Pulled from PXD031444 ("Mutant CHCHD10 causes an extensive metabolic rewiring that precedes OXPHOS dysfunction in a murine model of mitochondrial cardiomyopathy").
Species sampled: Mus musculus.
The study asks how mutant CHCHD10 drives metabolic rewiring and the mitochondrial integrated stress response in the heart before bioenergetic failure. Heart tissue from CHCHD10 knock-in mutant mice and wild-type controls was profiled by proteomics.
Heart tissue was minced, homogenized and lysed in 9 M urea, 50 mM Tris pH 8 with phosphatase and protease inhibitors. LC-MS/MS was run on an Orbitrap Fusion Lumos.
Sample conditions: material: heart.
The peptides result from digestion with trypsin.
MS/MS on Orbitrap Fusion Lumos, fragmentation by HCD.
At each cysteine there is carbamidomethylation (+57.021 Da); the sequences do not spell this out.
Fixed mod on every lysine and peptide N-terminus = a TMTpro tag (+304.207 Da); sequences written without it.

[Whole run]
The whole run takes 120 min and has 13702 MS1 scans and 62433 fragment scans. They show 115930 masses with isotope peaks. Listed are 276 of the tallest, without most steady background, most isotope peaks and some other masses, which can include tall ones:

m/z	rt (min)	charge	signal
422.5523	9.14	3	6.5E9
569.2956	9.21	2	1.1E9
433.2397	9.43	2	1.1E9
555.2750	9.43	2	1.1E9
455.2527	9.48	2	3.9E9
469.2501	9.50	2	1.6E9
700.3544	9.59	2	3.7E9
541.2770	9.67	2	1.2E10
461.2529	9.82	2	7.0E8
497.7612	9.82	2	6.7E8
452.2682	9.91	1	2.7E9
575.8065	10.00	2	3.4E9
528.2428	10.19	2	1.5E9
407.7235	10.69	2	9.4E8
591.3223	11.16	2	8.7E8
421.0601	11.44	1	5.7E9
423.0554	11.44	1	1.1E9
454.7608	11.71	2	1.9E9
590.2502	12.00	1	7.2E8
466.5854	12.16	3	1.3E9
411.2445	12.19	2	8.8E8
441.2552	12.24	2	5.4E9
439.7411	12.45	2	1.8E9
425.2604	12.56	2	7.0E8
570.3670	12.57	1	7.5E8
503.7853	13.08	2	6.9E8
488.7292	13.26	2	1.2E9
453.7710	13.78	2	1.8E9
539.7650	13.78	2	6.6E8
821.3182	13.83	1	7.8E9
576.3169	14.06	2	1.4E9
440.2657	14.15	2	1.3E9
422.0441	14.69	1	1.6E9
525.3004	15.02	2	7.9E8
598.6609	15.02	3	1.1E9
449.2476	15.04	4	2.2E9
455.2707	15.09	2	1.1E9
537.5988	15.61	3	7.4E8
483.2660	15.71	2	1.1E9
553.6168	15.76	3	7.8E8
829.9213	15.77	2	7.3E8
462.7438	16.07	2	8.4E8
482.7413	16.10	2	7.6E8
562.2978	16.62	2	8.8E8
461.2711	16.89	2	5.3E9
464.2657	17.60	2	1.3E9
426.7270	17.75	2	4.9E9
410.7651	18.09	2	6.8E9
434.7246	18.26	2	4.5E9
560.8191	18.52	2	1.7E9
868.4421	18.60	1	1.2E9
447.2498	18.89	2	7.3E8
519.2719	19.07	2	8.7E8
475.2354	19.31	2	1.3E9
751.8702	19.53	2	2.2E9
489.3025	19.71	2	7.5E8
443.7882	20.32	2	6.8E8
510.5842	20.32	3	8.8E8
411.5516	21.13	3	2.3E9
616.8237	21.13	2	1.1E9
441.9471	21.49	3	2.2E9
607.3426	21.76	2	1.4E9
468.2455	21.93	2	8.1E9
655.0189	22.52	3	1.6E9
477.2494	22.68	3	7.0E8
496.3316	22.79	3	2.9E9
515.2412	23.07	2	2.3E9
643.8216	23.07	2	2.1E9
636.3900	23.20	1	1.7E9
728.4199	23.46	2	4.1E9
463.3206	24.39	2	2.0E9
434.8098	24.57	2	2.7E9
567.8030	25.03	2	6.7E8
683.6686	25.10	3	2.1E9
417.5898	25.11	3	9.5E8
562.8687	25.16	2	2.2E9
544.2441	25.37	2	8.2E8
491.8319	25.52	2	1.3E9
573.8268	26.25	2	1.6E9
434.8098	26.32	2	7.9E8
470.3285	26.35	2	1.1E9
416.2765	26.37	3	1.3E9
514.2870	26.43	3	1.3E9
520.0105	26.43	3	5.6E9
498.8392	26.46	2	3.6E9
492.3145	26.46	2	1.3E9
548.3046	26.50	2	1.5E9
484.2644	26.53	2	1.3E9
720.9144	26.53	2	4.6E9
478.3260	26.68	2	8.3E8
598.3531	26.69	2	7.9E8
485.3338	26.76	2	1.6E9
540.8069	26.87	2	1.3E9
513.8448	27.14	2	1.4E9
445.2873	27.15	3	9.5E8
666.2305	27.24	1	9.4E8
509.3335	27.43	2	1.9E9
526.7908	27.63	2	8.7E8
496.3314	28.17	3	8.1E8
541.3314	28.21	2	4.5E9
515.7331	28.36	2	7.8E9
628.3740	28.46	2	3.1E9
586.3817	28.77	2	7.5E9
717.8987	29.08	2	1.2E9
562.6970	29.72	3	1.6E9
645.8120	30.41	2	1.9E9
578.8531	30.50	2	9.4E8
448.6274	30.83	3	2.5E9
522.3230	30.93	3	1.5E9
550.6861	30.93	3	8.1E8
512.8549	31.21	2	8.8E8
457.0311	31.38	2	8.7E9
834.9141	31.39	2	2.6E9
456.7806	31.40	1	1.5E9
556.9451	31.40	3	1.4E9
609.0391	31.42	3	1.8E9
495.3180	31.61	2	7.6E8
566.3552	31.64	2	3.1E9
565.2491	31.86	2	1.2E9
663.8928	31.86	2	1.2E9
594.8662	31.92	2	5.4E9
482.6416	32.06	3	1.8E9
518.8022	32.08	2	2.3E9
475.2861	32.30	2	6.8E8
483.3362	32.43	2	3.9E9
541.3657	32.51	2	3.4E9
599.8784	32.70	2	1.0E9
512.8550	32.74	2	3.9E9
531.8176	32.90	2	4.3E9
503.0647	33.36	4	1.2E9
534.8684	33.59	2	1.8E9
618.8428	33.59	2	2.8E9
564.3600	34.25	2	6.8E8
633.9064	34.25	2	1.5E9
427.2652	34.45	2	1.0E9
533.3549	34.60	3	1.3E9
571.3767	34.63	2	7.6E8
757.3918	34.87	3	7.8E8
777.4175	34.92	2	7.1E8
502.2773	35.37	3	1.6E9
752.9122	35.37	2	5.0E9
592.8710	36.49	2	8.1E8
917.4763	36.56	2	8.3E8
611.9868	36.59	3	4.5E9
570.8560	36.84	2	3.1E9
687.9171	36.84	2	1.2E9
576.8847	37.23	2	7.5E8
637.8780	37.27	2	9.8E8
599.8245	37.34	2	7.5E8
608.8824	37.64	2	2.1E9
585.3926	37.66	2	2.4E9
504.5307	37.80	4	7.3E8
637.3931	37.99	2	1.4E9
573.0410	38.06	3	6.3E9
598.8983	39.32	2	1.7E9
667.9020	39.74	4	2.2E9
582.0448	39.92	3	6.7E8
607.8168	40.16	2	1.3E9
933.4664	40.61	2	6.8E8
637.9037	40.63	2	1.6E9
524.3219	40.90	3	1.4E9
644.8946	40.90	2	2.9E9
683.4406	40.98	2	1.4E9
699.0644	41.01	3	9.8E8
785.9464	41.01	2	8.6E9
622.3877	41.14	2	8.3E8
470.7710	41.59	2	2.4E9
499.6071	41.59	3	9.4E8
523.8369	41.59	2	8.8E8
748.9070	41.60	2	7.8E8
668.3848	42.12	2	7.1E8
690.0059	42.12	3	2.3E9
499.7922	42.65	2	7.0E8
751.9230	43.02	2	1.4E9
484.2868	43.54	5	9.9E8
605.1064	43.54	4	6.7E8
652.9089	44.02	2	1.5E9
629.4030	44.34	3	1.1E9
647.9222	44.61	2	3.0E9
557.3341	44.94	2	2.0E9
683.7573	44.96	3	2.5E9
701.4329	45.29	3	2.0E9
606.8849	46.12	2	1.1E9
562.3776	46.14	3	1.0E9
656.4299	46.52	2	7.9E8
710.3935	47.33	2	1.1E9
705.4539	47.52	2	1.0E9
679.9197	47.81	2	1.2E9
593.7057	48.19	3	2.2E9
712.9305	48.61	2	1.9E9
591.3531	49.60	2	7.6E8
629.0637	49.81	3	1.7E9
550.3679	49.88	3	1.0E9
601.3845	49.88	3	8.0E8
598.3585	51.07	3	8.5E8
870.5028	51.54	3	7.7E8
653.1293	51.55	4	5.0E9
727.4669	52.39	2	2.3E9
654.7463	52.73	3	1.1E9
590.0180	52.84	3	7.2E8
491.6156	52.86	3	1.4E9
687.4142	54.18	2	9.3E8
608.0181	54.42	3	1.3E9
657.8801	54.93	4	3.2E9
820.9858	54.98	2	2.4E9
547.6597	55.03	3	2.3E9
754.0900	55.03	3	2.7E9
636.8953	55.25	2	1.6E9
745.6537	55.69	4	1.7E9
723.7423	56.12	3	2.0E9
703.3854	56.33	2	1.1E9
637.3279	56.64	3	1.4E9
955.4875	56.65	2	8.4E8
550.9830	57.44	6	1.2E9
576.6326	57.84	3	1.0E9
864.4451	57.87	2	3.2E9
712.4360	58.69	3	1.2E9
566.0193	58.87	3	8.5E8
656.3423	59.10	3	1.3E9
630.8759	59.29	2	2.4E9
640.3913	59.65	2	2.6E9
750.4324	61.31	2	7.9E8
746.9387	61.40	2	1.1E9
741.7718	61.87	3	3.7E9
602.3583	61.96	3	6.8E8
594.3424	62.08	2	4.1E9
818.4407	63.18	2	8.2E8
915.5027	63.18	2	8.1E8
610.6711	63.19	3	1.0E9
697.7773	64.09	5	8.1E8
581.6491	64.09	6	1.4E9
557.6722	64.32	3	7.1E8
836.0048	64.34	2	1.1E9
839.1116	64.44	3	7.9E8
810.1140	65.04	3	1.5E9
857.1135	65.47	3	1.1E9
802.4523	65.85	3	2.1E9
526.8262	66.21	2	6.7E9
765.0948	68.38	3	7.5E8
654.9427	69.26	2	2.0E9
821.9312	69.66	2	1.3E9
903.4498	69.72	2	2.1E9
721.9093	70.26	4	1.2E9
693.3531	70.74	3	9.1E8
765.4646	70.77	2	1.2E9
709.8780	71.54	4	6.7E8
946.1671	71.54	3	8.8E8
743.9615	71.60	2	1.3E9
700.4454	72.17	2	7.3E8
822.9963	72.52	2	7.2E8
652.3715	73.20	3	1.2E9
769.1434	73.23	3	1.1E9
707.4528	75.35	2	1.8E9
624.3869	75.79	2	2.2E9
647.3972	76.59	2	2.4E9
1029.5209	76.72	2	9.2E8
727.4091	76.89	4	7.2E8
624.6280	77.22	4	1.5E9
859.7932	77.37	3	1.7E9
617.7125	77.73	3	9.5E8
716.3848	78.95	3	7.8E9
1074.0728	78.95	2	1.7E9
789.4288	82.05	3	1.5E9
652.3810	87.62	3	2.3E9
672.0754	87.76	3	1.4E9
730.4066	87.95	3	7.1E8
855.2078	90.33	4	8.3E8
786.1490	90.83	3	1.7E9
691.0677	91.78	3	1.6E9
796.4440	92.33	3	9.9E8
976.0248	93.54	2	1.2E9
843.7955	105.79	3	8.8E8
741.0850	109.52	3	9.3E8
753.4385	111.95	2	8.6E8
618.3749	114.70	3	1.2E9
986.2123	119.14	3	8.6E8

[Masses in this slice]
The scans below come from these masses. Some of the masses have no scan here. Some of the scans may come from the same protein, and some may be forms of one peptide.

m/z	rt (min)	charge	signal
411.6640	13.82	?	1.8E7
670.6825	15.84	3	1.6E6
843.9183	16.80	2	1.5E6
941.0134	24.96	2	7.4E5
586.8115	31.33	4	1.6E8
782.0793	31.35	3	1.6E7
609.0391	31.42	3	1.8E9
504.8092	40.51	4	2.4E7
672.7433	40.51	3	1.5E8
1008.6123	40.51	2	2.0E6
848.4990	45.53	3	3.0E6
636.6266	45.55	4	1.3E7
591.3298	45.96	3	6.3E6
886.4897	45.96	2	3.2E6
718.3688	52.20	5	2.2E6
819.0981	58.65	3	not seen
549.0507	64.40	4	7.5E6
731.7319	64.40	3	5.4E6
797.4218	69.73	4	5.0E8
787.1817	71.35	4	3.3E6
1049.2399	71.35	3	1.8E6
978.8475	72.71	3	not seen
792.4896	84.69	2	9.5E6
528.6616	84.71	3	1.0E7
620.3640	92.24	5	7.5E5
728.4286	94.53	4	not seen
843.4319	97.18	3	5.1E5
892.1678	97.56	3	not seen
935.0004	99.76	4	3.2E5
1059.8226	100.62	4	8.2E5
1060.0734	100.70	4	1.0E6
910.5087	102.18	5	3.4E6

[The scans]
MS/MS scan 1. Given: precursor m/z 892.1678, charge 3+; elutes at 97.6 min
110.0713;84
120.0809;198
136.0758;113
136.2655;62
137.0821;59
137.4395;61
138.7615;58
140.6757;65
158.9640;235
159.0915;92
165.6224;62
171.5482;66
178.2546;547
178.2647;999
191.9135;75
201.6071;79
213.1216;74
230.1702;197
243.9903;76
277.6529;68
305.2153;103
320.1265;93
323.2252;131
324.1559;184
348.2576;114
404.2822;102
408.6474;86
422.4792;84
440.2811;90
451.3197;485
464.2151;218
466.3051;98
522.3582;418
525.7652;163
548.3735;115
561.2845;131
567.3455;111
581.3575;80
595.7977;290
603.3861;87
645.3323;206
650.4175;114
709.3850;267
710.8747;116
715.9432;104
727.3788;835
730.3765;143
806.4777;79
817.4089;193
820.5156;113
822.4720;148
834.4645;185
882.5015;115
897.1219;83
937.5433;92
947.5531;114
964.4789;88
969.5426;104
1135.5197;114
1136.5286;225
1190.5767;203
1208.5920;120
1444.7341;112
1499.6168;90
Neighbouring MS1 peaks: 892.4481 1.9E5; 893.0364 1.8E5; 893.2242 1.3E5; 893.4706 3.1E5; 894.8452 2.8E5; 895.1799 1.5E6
Ranking:
- VYCPPEASVLLASYAVQAK (probable)
Protein: Merlin (Nf2, P46662)
Interpreted peaks: [(451.3197, "y1+"), (522.3582, "y2+"), (650.4175, "y3+"), (820.5156, "y5+"), (404.2822, "b1+"), (567.3455, "b2+"), (727.3788, "b3+"), (1208.5920, "b8+"), (1190.5767, "b8-H2O+"), (324.1559, "internal PPE"), (136.0758, "imm Y"), (305.2153, "whole tag")]

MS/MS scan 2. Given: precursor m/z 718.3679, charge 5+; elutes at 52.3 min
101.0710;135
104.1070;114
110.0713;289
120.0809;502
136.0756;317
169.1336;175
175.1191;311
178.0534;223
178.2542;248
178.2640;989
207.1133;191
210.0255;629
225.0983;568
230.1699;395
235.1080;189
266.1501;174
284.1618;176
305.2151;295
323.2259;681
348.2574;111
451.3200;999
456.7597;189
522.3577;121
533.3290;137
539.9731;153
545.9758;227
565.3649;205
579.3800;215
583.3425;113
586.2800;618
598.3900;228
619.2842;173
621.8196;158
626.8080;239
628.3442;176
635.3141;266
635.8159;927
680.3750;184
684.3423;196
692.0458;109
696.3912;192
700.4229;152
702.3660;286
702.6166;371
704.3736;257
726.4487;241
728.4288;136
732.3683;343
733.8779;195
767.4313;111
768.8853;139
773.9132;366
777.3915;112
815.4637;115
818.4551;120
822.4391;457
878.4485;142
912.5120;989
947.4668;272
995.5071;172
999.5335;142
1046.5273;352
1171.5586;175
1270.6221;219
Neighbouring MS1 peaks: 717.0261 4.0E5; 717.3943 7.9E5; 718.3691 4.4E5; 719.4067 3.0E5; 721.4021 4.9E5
Ranking:
- SHPSEAEEVPVSFDQPPEGTHLPSYNK as its M+1 isotope (probable)
Protein: CapZ-interacting protein (Rcsd1, Q3UZA1)
Interpreted peaks: [(451.3200, "y1+"), (565.3649, "y2+"), (728.4288, "y3+"), (815.4637, "y4+"), (912.5120, "y5+"), (456.7597, "y5++"), (773.9132, "y11++"), (822.4391, "y12++"), (1171.5586, "b8+"), (586.2800, "b8++"), (1270.6221, "b9+"), (635.8159, "b9++"), (684.3423, "b10++"), (733.8779, "b11++"), (777.3915, "b12++"), (626.8080, "b9-H2O++"), (266.1501, "internal PVS-H2O"), (284.1618, "internal PVS"), (619.2842, "internal PPEGTH"), (635.3141, "internal PEGTHL"), (101.0710, "imm Q"), (110.0713, "imm H"), (120.0809, "imm F"), (136.0756, "imm Y"), (305.2151, "whole tag")]

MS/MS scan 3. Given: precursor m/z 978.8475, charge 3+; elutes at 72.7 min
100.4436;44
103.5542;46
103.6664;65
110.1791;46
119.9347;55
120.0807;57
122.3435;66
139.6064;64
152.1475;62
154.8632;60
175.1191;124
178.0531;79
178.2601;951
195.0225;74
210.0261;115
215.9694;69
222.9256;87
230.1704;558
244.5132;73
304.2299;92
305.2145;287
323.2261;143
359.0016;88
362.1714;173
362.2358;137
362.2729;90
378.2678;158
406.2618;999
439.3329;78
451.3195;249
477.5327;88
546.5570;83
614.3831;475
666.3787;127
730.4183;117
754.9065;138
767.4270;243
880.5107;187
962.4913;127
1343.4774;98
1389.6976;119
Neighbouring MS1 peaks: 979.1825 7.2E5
Ranking:
- TPYTIMFGPDKCGEDYK (probable)
Protein: Calnexin (Canx, P35564)
Interpreted peaks: [(451.3195, "y1+"), (614.3831, "y2+"), (962.4913, "y11++"), (406.2618, "b1+"), (666.3787, "b3+"), (767.4270, "b4+"), (880.5107, "b5+"), (378.2678, "a1+"), (362.1714, "internal PYT"), (120.0807, "imm F"), (305.2145, "whole tag")]

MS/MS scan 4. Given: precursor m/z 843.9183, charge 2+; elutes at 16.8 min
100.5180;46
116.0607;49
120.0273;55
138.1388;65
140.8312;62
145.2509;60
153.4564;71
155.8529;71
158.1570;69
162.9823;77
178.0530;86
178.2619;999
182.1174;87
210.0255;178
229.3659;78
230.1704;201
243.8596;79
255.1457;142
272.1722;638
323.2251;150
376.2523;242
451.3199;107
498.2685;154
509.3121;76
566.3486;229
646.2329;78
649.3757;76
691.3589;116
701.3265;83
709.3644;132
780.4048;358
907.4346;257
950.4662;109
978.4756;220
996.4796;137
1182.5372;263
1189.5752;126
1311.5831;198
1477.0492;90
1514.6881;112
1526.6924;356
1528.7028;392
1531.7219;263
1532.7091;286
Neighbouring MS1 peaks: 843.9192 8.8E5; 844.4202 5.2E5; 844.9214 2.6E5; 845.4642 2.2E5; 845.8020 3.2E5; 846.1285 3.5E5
Ranking:
- AEGESEAPNPEPR (secure)
Protein: Serine/arginine-rich splicing factor 4 (Srsf4, Q8VE97)
Interpreted peaks: [(272.1722, "y2+"), (498.2685, "y4+"), (709.3644, "y6+"), (780.4048, "y7+"), (996.4796, "y9+"), (1182.5372, "y11+"), (1311.5831, "y12+"), (376.2523, "b1+"), (691.3589, "b4+"), (907.4346, "b6+"), (978.4756, "b7+"), (1189.5752, "b9+"), (255.1457, "y2-NH3+")]

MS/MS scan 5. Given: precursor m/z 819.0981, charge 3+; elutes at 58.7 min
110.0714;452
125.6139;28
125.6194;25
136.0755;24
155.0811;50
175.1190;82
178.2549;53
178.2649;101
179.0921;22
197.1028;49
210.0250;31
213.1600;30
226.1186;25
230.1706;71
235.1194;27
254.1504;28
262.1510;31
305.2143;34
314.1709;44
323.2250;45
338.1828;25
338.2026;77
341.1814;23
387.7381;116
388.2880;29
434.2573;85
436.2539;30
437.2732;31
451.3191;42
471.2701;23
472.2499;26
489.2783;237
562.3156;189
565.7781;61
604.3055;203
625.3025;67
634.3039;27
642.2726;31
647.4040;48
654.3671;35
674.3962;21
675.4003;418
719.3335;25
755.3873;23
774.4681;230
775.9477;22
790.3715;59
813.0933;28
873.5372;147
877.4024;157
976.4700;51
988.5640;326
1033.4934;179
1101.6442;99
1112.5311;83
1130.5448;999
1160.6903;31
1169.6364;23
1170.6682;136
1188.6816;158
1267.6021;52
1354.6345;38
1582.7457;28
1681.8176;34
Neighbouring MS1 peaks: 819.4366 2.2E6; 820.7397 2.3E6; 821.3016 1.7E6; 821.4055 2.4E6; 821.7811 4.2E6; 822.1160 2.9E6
Ranking:
- EQIVVDLSHPGVSADDQVSR (secure)
Protein: UDP-glucose 6-dehydrogenase (Ugdh, O70475)
Interpreted peaks: [(175.1190, "y1+"), (262.1510, "y2+"), (489.2783, "y4+"), (604.3055, "y5+"), (719.3335, "y6+"), (790.3715, "y7+"), (877.4024, "y8+"), (976.4700, "y9+"), (1033.4934, "y10+"), (1130.5448, "y11+"), (565.7781, "y11++"), (1267.6021, "y12+"), (634.3039, "y12++"), (1354.6345, "y13+"), (1582.7457, "y15+"), (1681.8176, "y16+"), (434.2573, "b1+"), (562.3156, "b2+"), (675.4003, "b3+"), (774.4681, "b4+"), (873.5372, "b5+"), (988.5640, "b6+"), (1101.6442, "b7+"), (1188.6816, "b8+"), (471.2701, "y4-H2O+"), (472.2499, "y4-NH3+"), (1112.5311, "y11-H2O+"), (625.3025, "y12-H2O++"), (1170.6682, "b8-H2O+"), (654.3671, "b9-H2O++"), (647.4040, "a3+"), (1160.6903, "a8+"), (813.0933, "prec-H2O+++"), (155.0811, "internal PG"), (213.1600, "internal IV"), (235.1194, "internal HP"), (254.1504, "internal PGV"), (314.1709, "internal VVD"), (338.1828, "internal LSH"), (341.1814, "internal PGVS"), (110.0714, "imm H"), (305.2143, "whole tag")]

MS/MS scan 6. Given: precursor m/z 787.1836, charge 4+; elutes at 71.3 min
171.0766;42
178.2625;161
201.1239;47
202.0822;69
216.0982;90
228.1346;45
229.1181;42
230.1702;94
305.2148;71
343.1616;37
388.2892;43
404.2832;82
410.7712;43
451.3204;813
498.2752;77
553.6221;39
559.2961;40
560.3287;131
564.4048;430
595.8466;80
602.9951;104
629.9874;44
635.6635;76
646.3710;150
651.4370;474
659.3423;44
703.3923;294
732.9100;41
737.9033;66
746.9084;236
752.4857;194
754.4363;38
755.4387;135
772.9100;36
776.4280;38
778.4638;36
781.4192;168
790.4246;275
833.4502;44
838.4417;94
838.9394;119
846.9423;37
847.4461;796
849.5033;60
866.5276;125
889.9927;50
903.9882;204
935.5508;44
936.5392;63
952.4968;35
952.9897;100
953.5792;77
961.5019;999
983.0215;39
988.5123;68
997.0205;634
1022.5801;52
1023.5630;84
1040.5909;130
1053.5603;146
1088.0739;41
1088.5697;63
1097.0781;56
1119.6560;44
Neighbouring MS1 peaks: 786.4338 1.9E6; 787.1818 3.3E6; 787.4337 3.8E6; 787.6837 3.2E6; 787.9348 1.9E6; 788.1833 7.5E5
Ranking:
- VLFRPSDATNSSNLDALSSNTSLK (secure)
Protein: ER membrane protein complex subunit 5 (Mmgt1, Q8K273)
Interpreted peaks: [(451.3204, "y1+"), (564.4048, "y2+"), (651.4370, "y3+"), (752.4857, "y4+"), (866.5276, "y5+"), (1040.5909, "y7+"), (404.2832, "b1+"), (410.7712, "b4++"), (1119.6560, "b7+"), (560.3287, "b7++"), (595.8466, "b8++"), (646.3710, "b9++"), (703.3923, "b10++"), (746.9084, "b11++"), (790.4246, "b12++"), (847.4461, "b13++"), (903.9882, "b14++"), (961.5019, "b15++"), (997.0205, "b16++"), (1053.5603, "b17++"), (1097.0781, "b18++"), (849.5033, "y5-NH3+"), (935.5508, "y6-H2O+"), (936.5392, "y6-NH3+"), (1022.5801, "y7-H2O+"), (1023.5630, "y7-NH3+"), (737.9033, "b11-H2O++"), (781.4192, "b12-H2O++"), (838.4417, "b13-H2O++"), (838.9394, "b13-NH3++"), (952.4968, "b15-H2O++"), (952.9897, "b15-NH3++"), (988.5123, "b16-NH3++"), (1088.0739, "b18-H2O++"), (1088.5697, "b18-NH3++"), (201.1239, "internal LS"), (202.0822, "internal NS"), (216.0982, "internal TN"), (228.1346, "internal NL"), (229.1181, "internal LD"), (343.1616, "internal NLD"), (305.2148, "whole tag")]

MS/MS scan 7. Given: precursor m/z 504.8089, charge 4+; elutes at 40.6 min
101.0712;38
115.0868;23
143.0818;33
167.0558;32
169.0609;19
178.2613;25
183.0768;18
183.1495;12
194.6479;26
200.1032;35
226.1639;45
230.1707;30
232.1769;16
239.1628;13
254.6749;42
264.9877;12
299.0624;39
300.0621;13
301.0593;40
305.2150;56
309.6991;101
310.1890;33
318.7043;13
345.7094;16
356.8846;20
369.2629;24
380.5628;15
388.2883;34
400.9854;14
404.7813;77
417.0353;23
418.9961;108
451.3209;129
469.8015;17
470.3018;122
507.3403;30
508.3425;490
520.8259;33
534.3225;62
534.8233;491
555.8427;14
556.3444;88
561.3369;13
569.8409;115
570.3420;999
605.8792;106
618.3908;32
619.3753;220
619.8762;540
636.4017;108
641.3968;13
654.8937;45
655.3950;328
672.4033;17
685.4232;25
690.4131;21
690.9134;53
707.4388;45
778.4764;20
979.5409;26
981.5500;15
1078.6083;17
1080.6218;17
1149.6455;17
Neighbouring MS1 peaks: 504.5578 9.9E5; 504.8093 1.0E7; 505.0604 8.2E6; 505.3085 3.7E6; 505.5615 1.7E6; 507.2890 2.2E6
Ranking:
- KAMEAVAAQGK (secure)
Protein: Phosphoglycerate mutase 1 (Pgam1, Q9DBJ1) (or a close relative)
Interpreted peaks: [(451.3209, "y1+"), (226.1639, "y1++"), (508.3425, "y2+"), (254.6749, "y2++"), (636.4017, "y3+"), (318.7043, "y3++"), (707.4388, "y4+"), (778.4764, "y5+"), (369.2629, "b1++"), (404.7813, "b2++"), (470.3018, "b3++"), (534.8233, "b4++"), (570.3420, "b5++"), (619.8762, "b6++"), (655.3950, "b7++"), (690.9134, "b8++"), (618.3908, "y3-H2O+"), (619.3753, "y3-NH3+"), (310.1890, "y3-NH3++"), (690.4131, "y4-NH3+"), (345.7094, "y4-NH3++"), (561.3369, "b5-H2O++"), (115.0868, "internal AA-CO"), (143.0818, "internal AA"), (200.1032, "internal AQ"), (101.0712, "imm Q"), (305.2150, "whole tag")]

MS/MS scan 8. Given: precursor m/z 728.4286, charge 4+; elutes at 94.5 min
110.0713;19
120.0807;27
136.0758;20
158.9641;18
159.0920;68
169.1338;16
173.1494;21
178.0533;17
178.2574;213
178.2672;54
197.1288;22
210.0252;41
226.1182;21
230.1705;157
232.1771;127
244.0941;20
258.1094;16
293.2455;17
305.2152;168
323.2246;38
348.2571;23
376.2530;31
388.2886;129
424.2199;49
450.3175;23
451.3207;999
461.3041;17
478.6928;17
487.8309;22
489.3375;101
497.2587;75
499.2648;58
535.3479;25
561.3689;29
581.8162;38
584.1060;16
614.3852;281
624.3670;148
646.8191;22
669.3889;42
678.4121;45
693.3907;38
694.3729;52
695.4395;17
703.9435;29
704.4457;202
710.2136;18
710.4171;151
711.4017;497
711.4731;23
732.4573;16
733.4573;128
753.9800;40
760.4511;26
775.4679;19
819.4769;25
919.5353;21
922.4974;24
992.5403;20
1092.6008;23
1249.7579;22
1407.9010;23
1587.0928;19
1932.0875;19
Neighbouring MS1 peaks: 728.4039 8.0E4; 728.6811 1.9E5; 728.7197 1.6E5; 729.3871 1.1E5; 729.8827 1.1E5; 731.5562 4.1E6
Ranking:
- ALPFWNEEIVPQIKEGK (secure)
Protein: Phosphoglycerate mutase 1 (Pgam1, Q9DBJ1)
Interpreted peaks: [(451.3207, "y1+"), (535.3479, "y4++"), (704.4457, "y7++"), (753.9800, "y8++"), (376.2530, "b1+"), (489.3375, "b2+"), (733.4573, "b4+"), (919.5353, "b5+"), (695.4395, "y7-H2O++"), (348.2571, "a1+"), (732.4573, "internal IKEG"), (120.0807, "imm F"), (159.0920, "imm W"), (305.2152, "whole tag")]

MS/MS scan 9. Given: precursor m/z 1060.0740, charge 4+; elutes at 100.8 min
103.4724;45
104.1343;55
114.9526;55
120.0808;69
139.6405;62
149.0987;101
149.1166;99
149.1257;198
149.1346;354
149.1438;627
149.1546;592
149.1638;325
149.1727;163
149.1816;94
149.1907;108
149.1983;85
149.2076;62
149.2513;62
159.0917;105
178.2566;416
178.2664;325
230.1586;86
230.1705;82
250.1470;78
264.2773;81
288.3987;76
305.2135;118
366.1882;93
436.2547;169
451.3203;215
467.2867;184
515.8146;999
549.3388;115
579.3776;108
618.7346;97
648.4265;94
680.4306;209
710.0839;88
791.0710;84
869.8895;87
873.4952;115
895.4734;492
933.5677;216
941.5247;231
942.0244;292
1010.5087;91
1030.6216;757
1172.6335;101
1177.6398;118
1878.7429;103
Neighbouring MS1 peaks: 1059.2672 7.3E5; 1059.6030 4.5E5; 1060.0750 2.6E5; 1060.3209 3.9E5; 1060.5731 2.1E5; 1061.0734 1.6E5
Ranking:
- MIMTNPIATGKDPTFDTITYEWAPPGVTQK as its M+1 isotope (probable)
Protein: LIM and cysteine-rich domains protein 1 (Lmcd1, Q8VEE1)
Interpreted peaks: [(451.3203, "y1+"), (579.3776, "y2+"), (680.4306, "y3+"), (933.5677, "y6+"), (467.2867, "y6++"), (1030.6216, "y7+"), (515.8146, "y7++"), (436.2547, "b1+"), (549.3388, "b2+"), (895.4734, "b5+"), (941.5247, "b12++"), (120.0808, "imm F"), (159.0917, "imm W"), (305.2135, "whole tag"), (942.0244, "b12++ iso1")]

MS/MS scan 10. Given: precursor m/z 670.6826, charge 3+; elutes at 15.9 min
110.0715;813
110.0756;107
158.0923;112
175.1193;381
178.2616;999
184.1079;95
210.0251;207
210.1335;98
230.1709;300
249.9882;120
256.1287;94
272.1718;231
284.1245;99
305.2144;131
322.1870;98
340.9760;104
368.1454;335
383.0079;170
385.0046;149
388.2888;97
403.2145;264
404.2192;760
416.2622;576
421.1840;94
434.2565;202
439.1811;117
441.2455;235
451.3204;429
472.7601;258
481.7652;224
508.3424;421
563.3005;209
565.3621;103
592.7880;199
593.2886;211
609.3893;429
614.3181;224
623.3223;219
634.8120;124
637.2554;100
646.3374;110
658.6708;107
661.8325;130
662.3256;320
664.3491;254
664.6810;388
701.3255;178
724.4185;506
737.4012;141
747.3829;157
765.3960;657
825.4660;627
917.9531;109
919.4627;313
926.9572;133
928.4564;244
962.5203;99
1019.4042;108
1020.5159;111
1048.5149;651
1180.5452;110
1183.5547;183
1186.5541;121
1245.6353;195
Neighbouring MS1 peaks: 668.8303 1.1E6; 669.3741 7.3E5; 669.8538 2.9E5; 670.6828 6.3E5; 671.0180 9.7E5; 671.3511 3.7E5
Ranking:
- EETTPGEHTDTGK (secure)
Protein: CapZ-interacting protein (Rcsd1, Q3UZA1)
Interpreted peaks: [(451.3204, "y1+"), (508.3424, "y2+"), (609.3893, "y3+"), (724.4185, "y4+"), (825.4660, "y5+"), (962.5203, "y6+"), (481.7652, "y6++"), (1245.6353, "y9+"), (623.3223, "y9++"), (434.2565, "b1+"), (563.3005, "b2+"), (664.3491, "b3+"), (765.3960, "b4+"), (919.4627, "b6+"), (1048.5149, "b7+"), (593.2886, "b8++"), (701.3255, "b10++"), (472.7601, "y6-H2O++"), (614.3181, "y9-H2O++"), (646.3374, "b3-H2O+"), (747.3829, "b4-H2O+"), (634.8120, "b9-H2O++"), (737.4012, "a4+"), (1020.5159, "a7+"), (664.6810, "prec-H2O+++"), (256.1287, "internal TPG"), (284.1245, "internal PGE"), (421.1840, "internal PGEH"), (637.2554, "internal PGEHTD"), (110.0715, "imm H"), (305.2144, "whole tag")]

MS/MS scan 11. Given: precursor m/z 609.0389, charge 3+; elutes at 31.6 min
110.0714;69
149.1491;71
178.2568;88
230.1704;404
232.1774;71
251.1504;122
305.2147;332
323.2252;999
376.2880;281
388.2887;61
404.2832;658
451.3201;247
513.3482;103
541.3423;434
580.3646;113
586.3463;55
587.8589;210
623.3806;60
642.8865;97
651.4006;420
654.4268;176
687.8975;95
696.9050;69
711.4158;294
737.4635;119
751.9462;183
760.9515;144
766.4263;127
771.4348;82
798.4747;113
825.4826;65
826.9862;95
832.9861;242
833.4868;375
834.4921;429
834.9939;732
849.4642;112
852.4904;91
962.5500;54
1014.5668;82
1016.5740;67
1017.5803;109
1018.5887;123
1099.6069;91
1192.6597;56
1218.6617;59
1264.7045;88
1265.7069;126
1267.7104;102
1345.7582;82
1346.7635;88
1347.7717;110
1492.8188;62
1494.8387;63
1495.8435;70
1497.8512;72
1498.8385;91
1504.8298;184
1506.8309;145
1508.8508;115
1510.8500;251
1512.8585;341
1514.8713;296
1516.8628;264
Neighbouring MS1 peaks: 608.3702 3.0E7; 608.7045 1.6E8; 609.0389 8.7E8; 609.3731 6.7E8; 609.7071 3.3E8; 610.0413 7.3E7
Ranking:
- VALSALLDSAEK (uncertain)
Protein: Protein unc-80 homolog (Unc80, Q8BLN6), if the peptide is right
Interpreted peaks: [(451.3201, "y1+"), (580.3646, "y2+"), (651.4006, "y3+"), (711.4158, "y11++"), (404.2832, "b1+"), (376.2880, "a1+"), (305.2147, "whole tag")]

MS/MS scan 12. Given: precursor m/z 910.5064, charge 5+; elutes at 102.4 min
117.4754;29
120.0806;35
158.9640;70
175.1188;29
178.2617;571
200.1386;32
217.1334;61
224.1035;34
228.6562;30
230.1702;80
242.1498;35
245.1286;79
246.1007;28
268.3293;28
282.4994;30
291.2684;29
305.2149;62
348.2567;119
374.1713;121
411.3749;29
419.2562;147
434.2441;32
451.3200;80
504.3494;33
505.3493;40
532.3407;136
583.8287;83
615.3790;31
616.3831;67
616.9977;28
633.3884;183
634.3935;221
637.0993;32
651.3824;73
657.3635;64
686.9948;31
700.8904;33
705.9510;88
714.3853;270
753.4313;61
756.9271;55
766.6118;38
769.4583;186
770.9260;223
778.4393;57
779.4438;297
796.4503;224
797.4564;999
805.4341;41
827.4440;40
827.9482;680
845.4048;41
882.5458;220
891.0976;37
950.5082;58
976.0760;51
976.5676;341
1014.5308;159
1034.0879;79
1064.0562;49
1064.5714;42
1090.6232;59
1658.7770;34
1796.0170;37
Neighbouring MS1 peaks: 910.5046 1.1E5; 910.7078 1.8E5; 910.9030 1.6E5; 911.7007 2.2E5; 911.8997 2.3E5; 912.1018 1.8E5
Ranking:
- LTRPGSSYFNLNPFEVLQIDPEVTDEEIKKR as its M+1 isotope (probable)
- LTRPGSSYFNLNPFEVLQ(+0.98)IDPEVTDEEIKKR (outside chance)
The 1 Da shift has two readings: isotope or deamidation.
Protein: DnaJ homolog subfamily C member 8 (Dnajc8, Q6NZB0)
Interpreted peaks (top candidate): [(175.1188, "y1+"), (705.9510, "y6++"), (976.5676, "y11++"), (651.3824, "y11+++"), (1034.0879, "y12++"), (1090.6232, "y13++"), (583.8287, "b8++"), (657.3635, "b9++"), (714.3853, "b10++"), (770.9260, "b11++"), (827.9482, "b12++"), (1014.5308, "b15++"), (1064.0562, "b16++"), (374.1713, "internal PFE"), (120.0806, "imm F"), (305.2149, "whole tag")]

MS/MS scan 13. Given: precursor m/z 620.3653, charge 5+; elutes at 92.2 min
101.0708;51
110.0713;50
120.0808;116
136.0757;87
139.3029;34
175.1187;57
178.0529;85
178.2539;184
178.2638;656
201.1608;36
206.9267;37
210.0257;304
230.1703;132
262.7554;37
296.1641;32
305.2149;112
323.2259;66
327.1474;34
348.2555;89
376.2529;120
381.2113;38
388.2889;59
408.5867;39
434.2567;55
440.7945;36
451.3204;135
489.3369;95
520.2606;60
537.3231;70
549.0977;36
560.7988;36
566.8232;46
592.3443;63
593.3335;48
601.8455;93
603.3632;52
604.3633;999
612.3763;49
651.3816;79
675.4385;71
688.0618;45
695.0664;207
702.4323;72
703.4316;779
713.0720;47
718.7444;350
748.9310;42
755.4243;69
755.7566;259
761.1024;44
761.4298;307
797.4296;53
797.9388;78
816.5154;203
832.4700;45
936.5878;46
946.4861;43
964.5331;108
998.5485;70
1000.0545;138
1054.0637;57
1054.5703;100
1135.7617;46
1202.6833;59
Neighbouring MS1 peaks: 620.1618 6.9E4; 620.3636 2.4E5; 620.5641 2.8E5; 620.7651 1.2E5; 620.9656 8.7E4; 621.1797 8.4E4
Ranking:
- ALDVIQAGKEYVEHTVKER (secure)
Protein: DnaJ homolog subfamily C member 8 (Dnajc8, Q6NZB0)
Interpreted peaks: [(175.1187, "y1+"), (936.5878, "y5+"), (537.3231, "y6++"), (1202.6833, "y7+"), (601.8455, "y7++"), (651.3816, "y8++"), (797.4296, "y10++"), (695.0664, "y12+++"), (718.7444, "y13+++"), (761.4298, "y14+++"), (376.2529, "b1+"), (489.3369, "b2+"), (604.3633, "b3+"), (703.4316, "b4+"), (816.5154, "b5+"), (593.3335, "y7-NH3++"), (348.2555, "a1+"), (675.4385, "a4+"), (101.0708, "imm Q"), (110.0713, "imm H"), (136.0757, "imm Y"), (305.2149, "whole tag")]

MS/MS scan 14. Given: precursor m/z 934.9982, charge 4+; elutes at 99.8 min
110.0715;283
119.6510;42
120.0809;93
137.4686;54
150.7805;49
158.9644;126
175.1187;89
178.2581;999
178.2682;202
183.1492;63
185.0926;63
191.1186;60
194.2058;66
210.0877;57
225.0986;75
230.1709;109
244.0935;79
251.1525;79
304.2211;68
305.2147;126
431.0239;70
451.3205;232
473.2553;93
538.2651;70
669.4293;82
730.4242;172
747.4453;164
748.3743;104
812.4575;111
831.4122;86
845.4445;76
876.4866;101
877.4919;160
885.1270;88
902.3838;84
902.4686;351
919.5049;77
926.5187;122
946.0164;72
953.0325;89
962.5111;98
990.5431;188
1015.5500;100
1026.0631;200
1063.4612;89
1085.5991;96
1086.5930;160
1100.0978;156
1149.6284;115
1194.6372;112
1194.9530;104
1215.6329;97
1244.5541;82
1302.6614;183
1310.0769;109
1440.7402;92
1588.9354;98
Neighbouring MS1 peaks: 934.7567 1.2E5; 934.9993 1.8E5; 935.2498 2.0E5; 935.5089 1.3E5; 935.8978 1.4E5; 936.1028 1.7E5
Ranking:
- EGQETLVKEEVEAFVHSEALGDASQVAVR as its M+1 isotope (secure)
Protein: Carnosine synthase 1 (Carns1, Q6ZPS2)
Interpreted peaks: [(175.1187, "y1+"), (730.4242, "y7+"), (845.4445, "y8+"), (902.4686, "y9+"), (1015.5500, "y10+"), (1086.5930, "y11+"), (1215.6329, "y12+"), (1302.6614, "y13+"), (748.3743, "b4+"), (962.5111, "b6+"), (747.4453, "b8++"), (876.4866, "b10++"), (990.5431, "b12++"), (1026.0631, "b13++"), (831.4122, "b5-H2O+"), (244.0935, "internal GDA"), (110.0715, "imm H"), (120.0809, "imm F"), (305.2147, "whole tag")]

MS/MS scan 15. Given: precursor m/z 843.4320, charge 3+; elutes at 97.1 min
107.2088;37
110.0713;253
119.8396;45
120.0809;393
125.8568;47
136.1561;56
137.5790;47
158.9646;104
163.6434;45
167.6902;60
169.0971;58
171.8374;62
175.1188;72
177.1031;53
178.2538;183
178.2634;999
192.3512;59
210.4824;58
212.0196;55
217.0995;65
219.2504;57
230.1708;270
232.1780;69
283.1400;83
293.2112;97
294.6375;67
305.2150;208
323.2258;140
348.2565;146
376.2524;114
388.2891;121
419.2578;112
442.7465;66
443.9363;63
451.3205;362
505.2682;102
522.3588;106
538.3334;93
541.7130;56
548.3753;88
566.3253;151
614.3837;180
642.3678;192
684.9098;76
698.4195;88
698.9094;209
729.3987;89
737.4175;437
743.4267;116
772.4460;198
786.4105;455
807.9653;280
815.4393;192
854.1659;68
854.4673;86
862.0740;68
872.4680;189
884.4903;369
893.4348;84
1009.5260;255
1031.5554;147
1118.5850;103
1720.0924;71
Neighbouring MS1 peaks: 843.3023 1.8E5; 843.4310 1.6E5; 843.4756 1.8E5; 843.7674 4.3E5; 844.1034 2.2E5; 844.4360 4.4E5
Ranking:
- AFVDFFSQCLHEEYK (secure)
Protein: Very-long-chain 3-oxoacyl-CoA reductase (Hsd17b12, O70503)
Interpreted peaks: [(451.3205, "y1+"), (614.3837, "y2+"), (743.4267, "y3+"), (872.4680, "y4+"), (1009.5260, "y5+"), (505.2682, "y5++"), (376.2524, "b1+"), (737.4175, "b4+"), (884.4903, "b5+"), (1031.5554, "b6+"), (1118.5850, "b7+"), (893.4348, "b12++"), (854.4673, "y4-H2O+"), (348.2565, "a1+"), (110.0713, "imm H"), (120.0809, "imm F"), (305.2150, "whole tag")]

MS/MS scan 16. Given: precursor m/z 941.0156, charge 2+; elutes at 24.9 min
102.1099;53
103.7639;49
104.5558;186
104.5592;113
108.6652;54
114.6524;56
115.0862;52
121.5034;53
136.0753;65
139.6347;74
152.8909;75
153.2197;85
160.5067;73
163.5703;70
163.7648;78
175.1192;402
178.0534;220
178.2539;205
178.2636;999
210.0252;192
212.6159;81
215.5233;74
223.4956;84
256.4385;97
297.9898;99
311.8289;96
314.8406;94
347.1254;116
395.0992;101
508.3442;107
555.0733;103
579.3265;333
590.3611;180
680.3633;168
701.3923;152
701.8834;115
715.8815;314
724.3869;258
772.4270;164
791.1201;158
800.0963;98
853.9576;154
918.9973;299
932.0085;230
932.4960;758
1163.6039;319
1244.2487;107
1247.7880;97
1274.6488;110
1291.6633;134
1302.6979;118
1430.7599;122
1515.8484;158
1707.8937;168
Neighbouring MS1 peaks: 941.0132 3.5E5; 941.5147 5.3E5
Ranking:
- ERQPVTGTEGALYR (secure)
Protein: LIM and cysteine-rich domains protein 1 (Lmcd1, Q8VEE1)
Interpreted peaks: [(175.1192, "y1+"), (579.3265, "y5+"), (1163.6039, "y11+"), (1291.6633, "y12+"), (724.3869, "y13++"), (590.3611, "b2+"), (1302.6979, "b9+"), (680.3633, "b10++"), (1430.7599, "b11+"), (715.8815, "b11++"), (772.4270, "b12++"), (853.9576, "b13++"), (1274.6488, "y12-NH3+"), (701.3923, "b3-NH3+"), (932.0085, "prec-H2O++"), (932.4960, "prec-NH3++"), (136.0753, "imm Y")]

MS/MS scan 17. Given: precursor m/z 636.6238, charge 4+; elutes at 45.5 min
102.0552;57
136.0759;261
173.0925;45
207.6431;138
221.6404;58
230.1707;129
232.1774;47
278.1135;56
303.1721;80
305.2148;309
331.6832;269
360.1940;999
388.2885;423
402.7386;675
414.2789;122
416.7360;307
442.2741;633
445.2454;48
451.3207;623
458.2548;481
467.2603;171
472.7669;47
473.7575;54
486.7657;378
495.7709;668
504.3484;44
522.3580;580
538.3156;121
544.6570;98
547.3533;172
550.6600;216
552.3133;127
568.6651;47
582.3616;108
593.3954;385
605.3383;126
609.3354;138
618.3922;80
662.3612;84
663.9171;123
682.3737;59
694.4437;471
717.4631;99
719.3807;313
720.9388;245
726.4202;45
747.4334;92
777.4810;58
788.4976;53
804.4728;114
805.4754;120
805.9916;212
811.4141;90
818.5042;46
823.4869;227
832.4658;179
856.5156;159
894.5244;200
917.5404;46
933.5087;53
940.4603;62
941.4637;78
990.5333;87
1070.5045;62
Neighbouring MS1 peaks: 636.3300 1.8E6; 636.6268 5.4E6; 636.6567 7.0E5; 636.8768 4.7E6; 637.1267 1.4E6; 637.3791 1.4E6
Ranking:
- HYGGLTGLNKAETAAK (secure)
Protein: Phosphoglycerate mutase 1 (Pgam1, Q9DBJ1) (or a close relative)
Interpreted peaks: [(451.3207, "y1+"), (522.3580, "y2+"), (593.3954, "y3+"), (694.4437, "y4+"), (823.4869, "y5+"), (894.5244, "y6+"), (663.9171, "y7++"), (720.9388, "y8++"), (777.4810, "y9++"), (805.9916, "y10++"), (856.5156, "y11++"), (442.2741, "b1+"), (221.6404, "b1++"), (605.3383, "b2+"), (303.1721, "b2++"), (662.3612, "b3+"), (331.6832, "b3++"), (719.3807, "b4+"), (360.1940, "b4++"), (832.4658, "b5+"), (416.7360, "b5++"), (933.5087, "b6+"), (467.2603, "b6++"), (990.5333, "b7+"), (495.7709, "b7++"), (552.3133, "b8++"), (609.3354, "b9++"), (550.6600, "b10+++"), (504.3484, "y2-H2O+"), (805.4754, "y5-H2O+"), (458.2548, "b6-H2O++"), (486.7657, "b7-H2O++"), (414.2789, "a1+"), (804.4728, "a5+"), (173.0925, "internal TA"), (278.1135, "internal YGG"), (547.3533, "internal NK"), (618.3922, "internal NKA"), (717.4631, "internal GLNK"), (747.4334, "internal NKAE"), (102.0552, "imm E"), (136.0759, "imm Y"), (305.2148, "whole tag")]

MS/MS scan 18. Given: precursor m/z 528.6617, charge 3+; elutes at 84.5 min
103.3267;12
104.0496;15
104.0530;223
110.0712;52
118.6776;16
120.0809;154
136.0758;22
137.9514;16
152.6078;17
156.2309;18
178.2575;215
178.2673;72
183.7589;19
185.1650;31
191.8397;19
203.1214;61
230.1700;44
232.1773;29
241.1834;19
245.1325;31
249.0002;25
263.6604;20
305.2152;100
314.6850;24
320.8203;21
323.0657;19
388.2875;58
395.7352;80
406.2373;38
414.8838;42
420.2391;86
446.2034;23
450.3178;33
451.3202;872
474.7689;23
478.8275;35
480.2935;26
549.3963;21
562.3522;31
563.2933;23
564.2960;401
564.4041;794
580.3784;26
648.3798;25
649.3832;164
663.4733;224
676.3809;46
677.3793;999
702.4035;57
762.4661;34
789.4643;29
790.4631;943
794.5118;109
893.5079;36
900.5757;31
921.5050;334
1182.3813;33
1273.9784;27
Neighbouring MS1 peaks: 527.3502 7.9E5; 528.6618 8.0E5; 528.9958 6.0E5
Ranking:
- DSGILMVLK (secure)
Protein: COX assembly mitochondrial protein homolog (Cmc1, Q9CPZ8)
Interpreted peaks: [(451.3202, "y1+"), (564.4041, "y2+"), (663.4733, "y3+"), (794.5118, "y4+"), (420.2391, "b1+"), (564.2960, "b3+"), (677.3793, "b4+"), (790.4631, "b5+"), (921.5050, "b6+"), (649.3832, "a4+"), (762.4661, "a5+"), (893.5079, "a6+"), (245.1325, "internal LM"), (104.0530, "imm M"), (305.2152, "whole tag")]

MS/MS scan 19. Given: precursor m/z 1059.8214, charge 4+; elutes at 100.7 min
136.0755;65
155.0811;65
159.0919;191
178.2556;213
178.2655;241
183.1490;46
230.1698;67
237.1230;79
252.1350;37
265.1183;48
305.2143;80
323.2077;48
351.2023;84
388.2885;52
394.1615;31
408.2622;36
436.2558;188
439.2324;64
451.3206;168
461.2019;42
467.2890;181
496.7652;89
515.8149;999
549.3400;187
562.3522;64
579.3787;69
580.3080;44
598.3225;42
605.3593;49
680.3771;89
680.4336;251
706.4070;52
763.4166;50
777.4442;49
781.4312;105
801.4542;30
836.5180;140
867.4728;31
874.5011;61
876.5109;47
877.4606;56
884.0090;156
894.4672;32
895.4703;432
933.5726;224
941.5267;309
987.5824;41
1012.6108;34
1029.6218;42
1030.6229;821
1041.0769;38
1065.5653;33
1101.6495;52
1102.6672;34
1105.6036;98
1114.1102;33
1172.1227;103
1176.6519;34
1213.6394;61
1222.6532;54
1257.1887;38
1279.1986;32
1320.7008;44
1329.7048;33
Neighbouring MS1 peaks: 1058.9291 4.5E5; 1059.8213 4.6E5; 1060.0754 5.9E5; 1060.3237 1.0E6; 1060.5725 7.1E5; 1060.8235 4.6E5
Ranking:
- MIMTNPIATGKDPTFDTITYEWAPPGVTQK (secure)
Protein: LIM and cysteine-rich domains protein 1 (Lmcd1, Q8VEE1)
Interpreted peaks: [(451.3206, "y1+"), (579.3787, "y2+"), (680.4336, "y3+"), (836.5180, "y5+"), (933.5726, "y6+"), (467.2890, "y6++"), (1030.6229, "y7+"), (515.8149, "y7++"), (436.2558, "b1+"), (549.3400, "b2+"), (680.3771, "b3+"), (781.4312, "b4+"), (895.4703, "b5+"), (1105.6036, "b7+"), (1176.6519, "b8+"), (884.0090, "b11++"), (941.5267, "b12++"), (1114.1102, "b15++"), (562.3522, "y2-NH3+"), (1012.6108, "y7-H2O+"), (763.4166, "b4-H2O+"), (877.4606, "b5-H2O+"), (1213.6394, "b17-NH3++"), (1320.7008, "b19-NH3++"), (408.2622, "a1+"), (867.4728, "a5+"), (155.0811, "internal PG"), (237.1230, "internal TY-CO"), (252.1350, "internal PPG"), (265.1183, "internal TY"), (351.2023, "internal PPGV"), (394.1615, "internal TYE"), (461.2019, "internal DPTF"), (580.3080, "internal PPGVTQ"), (605.3593, "internal GKD"), (706.4070, "internal TGKD"), (136.0755, "imm Y"), (159.0919, "imm W"), (305.2143, "whole tag")]

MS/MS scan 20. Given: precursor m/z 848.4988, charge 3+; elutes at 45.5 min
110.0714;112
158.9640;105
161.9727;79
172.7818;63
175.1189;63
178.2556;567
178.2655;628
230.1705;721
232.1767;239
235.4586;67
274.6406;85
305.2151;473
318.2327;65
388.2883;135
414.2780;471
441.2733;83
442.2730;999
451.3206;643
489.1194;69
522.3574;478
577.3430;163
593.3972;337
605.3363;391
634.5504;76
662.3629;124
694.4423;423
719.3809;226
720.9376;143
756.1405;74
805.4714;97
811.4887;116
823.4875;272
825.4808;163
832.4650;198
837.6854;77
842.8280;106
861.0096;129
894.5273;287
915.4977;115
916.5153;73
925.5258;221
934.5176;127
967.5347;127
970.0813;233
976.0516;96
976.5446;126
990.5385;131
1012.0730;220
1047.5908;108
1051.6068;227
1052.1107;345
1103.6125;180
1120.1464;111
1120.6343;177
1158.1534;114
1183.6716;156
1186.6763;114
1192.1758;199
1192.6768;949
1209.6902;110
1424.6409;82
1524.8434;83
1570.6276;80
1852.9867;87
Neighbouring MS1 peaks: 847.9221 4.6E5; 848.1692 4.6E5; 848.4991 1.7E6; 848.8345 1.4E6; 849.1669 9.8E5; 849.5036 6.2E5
The same neutral mass as scan 17, at another charge and at about the same time. The peaks in common include that scan's b7+, y1+, y2+, y3+, y4+, y5+, y6+ and y8++.
Ranking:
- HYGGLTGLNKAETAAK (secure)
Protein: Phosphoglycerate mutase 1 (Pgam1, Q9DBJ1) (or a close relative)
Interpreted peaks: [(451.3206, "y1+"), (522.3574, "y2+"), (593.3972, "y3+"), (694.4423, "y4+"), (823.4875, "y5+"), (894.5273, "y6+"), (720.9376, "y8++"), (970.0813, "y14++"), (1051.6068, "y15++"), (442.2730, "b1+"), (605.3363, "b2+"), (662.3629, "b3+"), (719.3809, "b4+"), (832.4650, "b5+"), (990.5385, "b7+"), (1103.6125, "b8+"), (825.4808, "b10++"), (861.0096, "b11++"), (925.5258, "b12++"), (976.0516, "b13++"), (805.4714, "y5-H2O+"), (915.4977, "b6-H2O+"), (916.5153, "b12-H2O++"), (967.5347, "b13-NH3++"), (414.2780, "a1+"), (577.3430, "a2+"), (842.8280, "prec-NH3+++"), (110.0714, "imm H"), (305.2151, "whole tag"), (976.5446, "b13++ iso1"), (1052.1107, "y15++ iso1")]

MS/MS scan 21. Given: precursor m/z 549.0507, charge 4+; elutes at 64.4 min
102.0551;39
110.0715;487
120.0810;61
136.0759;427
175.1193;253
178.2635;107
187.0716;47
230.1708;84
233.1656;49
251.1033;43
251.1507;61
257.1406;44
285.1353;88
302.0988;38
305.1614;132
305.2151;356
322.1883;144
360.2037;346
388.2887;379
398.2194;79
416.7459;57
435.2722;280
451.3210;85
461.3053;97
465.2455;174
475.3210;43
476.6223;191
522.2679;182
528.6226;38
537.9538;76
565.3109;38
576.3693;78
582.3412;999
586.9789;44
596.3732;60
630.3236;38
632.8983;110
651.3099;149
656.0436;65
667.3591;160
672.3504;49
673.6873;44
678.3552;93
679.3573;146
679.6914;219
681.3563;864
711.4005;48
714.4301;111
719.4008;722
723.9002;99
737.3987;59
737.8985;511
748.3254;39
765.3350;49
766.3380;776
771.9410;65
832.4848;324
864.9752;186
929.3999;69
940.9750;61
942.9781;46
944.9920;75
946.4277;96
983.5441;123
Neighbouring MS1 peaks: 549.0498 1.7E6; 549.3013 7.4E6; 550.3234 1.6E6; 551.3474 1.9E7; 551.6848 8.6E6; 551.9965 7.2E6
Ranking:
- CGEDYKLHFIFR (secure)
Protein: Calnexin (Canx, P35564)
Interpreted peaks: [(175.1193, "y1+"), (322.1883, "y2+"), (435.2722, "y3+"), (582.3412, "y4+"), (719.4008, "y5+"), (360.2037, "y5++"), (832.4848, "y6+"), (416.7459, "y6++"), (632.8983, "y7++"), (714.4301, "y8++"), (476.6223, "y8+++"), (771.9410, "y9++"), (864.9752, "y11++"), (465.2455, "b1+"), (522.2679, "b2+"), (651.3099, "b3+"), (766.3380, "b4+"), (929.3999, "b5+"), (681.3563, "b6++"), (737.8985, "b7++"), (537.9538, "b8+++"), (586.9789, "b9+++"), (305.1614, "y2-NH3+"), (565.3109, "y4-NH3+"), (748.3254, "b4-H2O+"), (672.3504, "b6-H2O++"), (187.0716, "internal GE"), (251.1507, "internal LH"), (257.1406, "internal HF-CO"), (285.1353, "internal HF"), (302.0988, "internal GED"), (398.2194, "internal LHF"), (596.3732, "internal YK"), (711.4005, "internal DYK"), (102.0551, "imm E"), (110.0715, "imm H"), (120.0810, "imm F"), (136.0759, "imm Y"), (305.2151, "whole tag")]

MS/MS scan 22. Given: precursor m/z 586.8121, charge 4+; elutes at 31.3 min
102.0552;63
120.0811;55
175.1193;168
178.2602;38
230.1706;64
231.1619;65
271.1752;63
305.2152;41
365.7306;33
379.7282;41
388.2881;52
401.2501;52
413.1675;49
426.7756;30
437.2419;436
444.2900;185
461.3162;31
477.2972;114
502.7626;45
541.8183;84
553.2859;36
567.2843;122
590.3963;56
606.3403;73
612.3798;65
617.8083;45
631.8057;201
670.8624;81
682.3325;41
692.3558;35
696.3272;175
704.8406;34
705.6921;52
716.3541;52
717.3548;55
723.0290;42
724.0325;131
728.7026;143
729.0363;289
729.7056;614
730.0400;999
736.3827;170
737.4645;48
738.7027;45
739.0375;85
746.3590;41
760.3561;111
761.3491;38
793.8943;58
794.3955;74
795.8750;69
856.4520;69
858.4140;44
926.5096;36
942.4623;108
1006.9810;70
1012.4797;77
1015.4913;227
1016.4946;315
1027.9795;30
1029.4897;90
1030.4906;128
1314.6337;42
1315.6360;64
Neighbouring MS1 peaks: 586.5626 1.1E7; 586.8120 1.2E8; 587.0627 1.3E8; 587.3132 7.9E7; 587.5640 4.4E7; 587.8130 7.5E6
Ranking:
- RPAEDMEEEQAFKR (secure)
Protein: Heterogeneous nuclear ribonucleoprotein K (Hnrnpk, P61979)
Interpreted peaks: [(175.1193, "y1+"), (477.2972, "y5++"), (541.8183, "y6++"), (606.3403, "y7++"), (670.8624, "y8++"), (736.3827, "y9++"), (793.8943, "y10++"), (858.4140, "y11++"), (942.4623, "y13++"), (461.3162, "b1+"), (231.1619, "b1++"), (379.7282, "b4++"), (437.2419, "b5++"), (502.7626, "b6++"), (567.2843, "b7++"), (631.8057, "b8++"), (696.3272, "b9++"), (760.3561, "b10++"), (795.8750, "b11++"), (590.3963, "y2-NH3+"), (737.4645, "y3-NH3+"), (271.1752, "b2-NH3++"), (612.3798, "b3-NH3+"), (856.4520, "b5-NH3+"), (413.1675, "internal PAED"), (102.0552, "imm E"), (120.0811, "imm F"), (305.2152, "whole tag"), (794.3955, "y10++ iso1")]

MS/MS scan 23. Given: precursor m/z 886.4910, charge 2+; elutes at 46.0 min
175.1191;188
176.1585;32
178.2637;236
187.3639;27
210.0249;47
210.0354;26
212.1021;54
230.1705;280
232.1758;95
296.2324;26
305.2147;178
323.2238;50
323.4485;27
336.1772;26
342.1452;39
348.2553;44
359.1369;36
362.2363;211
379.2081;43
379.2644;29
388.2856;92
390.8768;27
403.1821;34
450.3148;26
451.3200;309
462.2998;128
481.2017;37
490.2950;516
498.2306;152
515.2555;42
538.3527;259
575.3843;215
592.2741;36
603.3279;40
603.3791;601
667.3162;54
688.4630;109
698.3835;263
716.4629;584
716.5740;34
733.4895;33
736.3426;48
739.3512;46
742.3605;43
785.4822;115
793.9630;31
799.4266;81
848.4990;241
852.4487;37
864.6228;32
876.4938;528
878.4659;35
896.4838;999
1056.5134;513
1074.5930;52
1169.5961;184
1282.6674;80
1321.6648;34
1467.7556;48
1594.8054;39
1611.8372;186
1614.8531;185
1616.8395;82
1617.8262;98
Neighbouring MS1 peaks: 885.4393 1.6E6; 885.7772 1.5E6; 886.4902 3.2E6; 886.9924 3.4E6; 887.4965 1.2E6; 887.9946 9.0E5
Ranking:
- GQLLCPTCSK (secure)
Protein: LIM and cysteine-rich domains protein 1 (Lmcd1, Q8VEE1)
Interpreted peaks: [(451.3200, "y1+"), (538.3527, "y2+"), (698.3835, "y3+"), (799.4266, "y4+"), (896.4838, "y5+"), (1056.5134, "y6+"), (1169.5961, "y7+"), (362.2363, "b1+"), (490.2950, "b2+"), (603.3791, "b3+"), (716.4629, "b4+"), (876.4938, "b5+"), (1074.5930, "b7+"), (1321.6648, "b9+"), (878.4659, "y5-H2O+"), (462.2998, "a2+"), (575.3843, "a3+"), (848.4990, "a5+"), (359.1369, "internal CPT"), (305.2147, "whole tag")]

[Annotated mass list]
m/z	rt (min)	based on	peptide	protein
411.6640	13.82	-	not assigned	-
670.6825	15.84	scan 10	EETTPGEHTDTGK	Rcsd1
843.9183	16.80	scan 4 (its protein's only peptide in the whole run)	AEGESEAPNPEPR	Srsf4 (rests on one peptide)
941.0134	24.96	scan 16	ERQPVTGTEGALYR	Lmcd1
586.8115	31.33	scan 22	RPAEDMEEEQAFKR	Hnrnpk
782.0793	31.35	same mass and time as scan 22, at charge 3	RPAEDMEEEQAFKR	Hnrnpk
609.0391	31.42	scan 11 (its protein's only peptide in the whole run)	VALSALLDSAEK (only a guess)	Unc80, if the peptide is right (rests on one peptide)
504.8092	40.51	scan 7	KAMEAVAAQGK	Pgam1 (or a close relative)
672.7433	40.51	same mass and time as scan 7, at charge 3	KAMEAVAAQGK	Pgam1 (or a close relative)
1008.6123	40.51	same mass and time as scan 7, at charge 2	KAMEAVAAQGK	Pgam1 (or a close relative)
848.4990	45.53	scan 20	HYGGLTGLNKAETAAK	Pgam1 (or a close relative)
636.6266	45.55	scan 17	HYGGLTGLNKAETAAK	Pgam1 (or a close relative)
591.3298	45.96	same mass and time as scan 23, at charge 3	GQLLCPTCSK	Lmcd1
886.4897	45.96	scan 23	GQLLCPTCSK	Lmcd1
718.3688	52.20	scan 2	SHPSEAEEVPVSFDQPPEGTHLPSYNK as its M+1 isotope	Rcsd1
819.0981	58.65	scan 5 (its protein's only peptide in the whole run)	EQIVVDLSHPGVSADDQVSR	Ugdh (rests on one peptide)
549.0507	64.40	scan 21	CGEDYKLHFIFR	Canx
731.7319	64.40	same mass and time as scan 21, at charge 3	CGEDYKLHFIFR	Canx
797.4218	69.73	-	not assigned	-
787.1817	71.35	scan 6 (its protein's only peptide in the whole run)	VLFRPSDATNSSNLDALSSNTSLK	Mmgt1 (rests on one peptide)
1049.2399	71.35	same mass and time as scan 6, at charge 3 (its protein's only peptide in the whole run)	VLFRPSDATNSSNLDALSSNTSLK	Mmgt1 (rests on one peptide)
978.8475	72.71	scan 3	TPYTIMFGPDKCGEDYK	Canx
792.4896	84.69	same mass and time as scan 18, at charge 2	DSGILMVLK	Cmc1
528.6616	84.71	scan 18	DSGILMVLK	Cmc1
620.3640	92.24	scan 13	ALDVIQAGKEYVEHTVKER	Dnajc8
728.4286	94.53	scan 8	ALPFWNEEIVPQIKEGK	Pgam1
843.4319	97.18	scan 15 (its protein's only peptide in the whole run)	AFVDFFSQCLHEEYK	Hsd17b12 (rests on one peptide)
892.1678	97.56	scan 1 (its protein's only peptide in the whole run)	VYCPPEASVLLASYAVQAK	Nf2 (rests on one peptide)
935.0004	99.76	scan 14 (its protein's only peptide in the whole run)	EGQETLVKEEVEAFVHSEALGDASQVAVR as its M+1 isotope	Carns1 (rests on one peptide)
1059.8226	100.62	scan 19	MIMTNPIATGKDPTFDTITYEWAPPGVTQK	Lmcd1
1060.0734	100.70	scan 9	MIMTNPIATGKDPTFDTITYEWAPPGVTQK as its M+1 isotope	Lmcd1
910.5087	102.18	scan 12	LTRPGSSYFNLNPFEVLQIDPEVTDEEIKKR as its M+1 isotope	Dnajc8

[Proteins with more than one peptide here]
- Scans 2 and 10: 2 peptides of CapZ-interacting protein (Rcsd1, Q3UZA1). These scans cover residues 132-158 and 300-312 of its 412 residues.
- Scans 3 and 21: 2 peptides of Calnexin (Canx, P35564). These scans cover residues 184-206 of its 591 residues.
- Scans 7, 8, 17 and 20: 3 peptides of Phosphoglycerate mutase 1 (Pgam1, Q9DBJ1). These scans cover residues 91-106, 163-179 and 241-251 of its 254 residues. 2 of the peptides could also come from a close relative.
- Scans 9, 16, 19 and 23: 3 peptides of LIM and cysteine-rich domains protein 1 (Lmcd1, Q8VEE1). These scans cover residues 99-128, 140-153 and 352-361 of its 365 residues.
- Scans 12 and 13: 2 peptides of DnaJ homolog subfamily C member 8 (Dnajc8, Q6NZB0). These scans cover residues 46-76 and 119-137 of its 253 residues.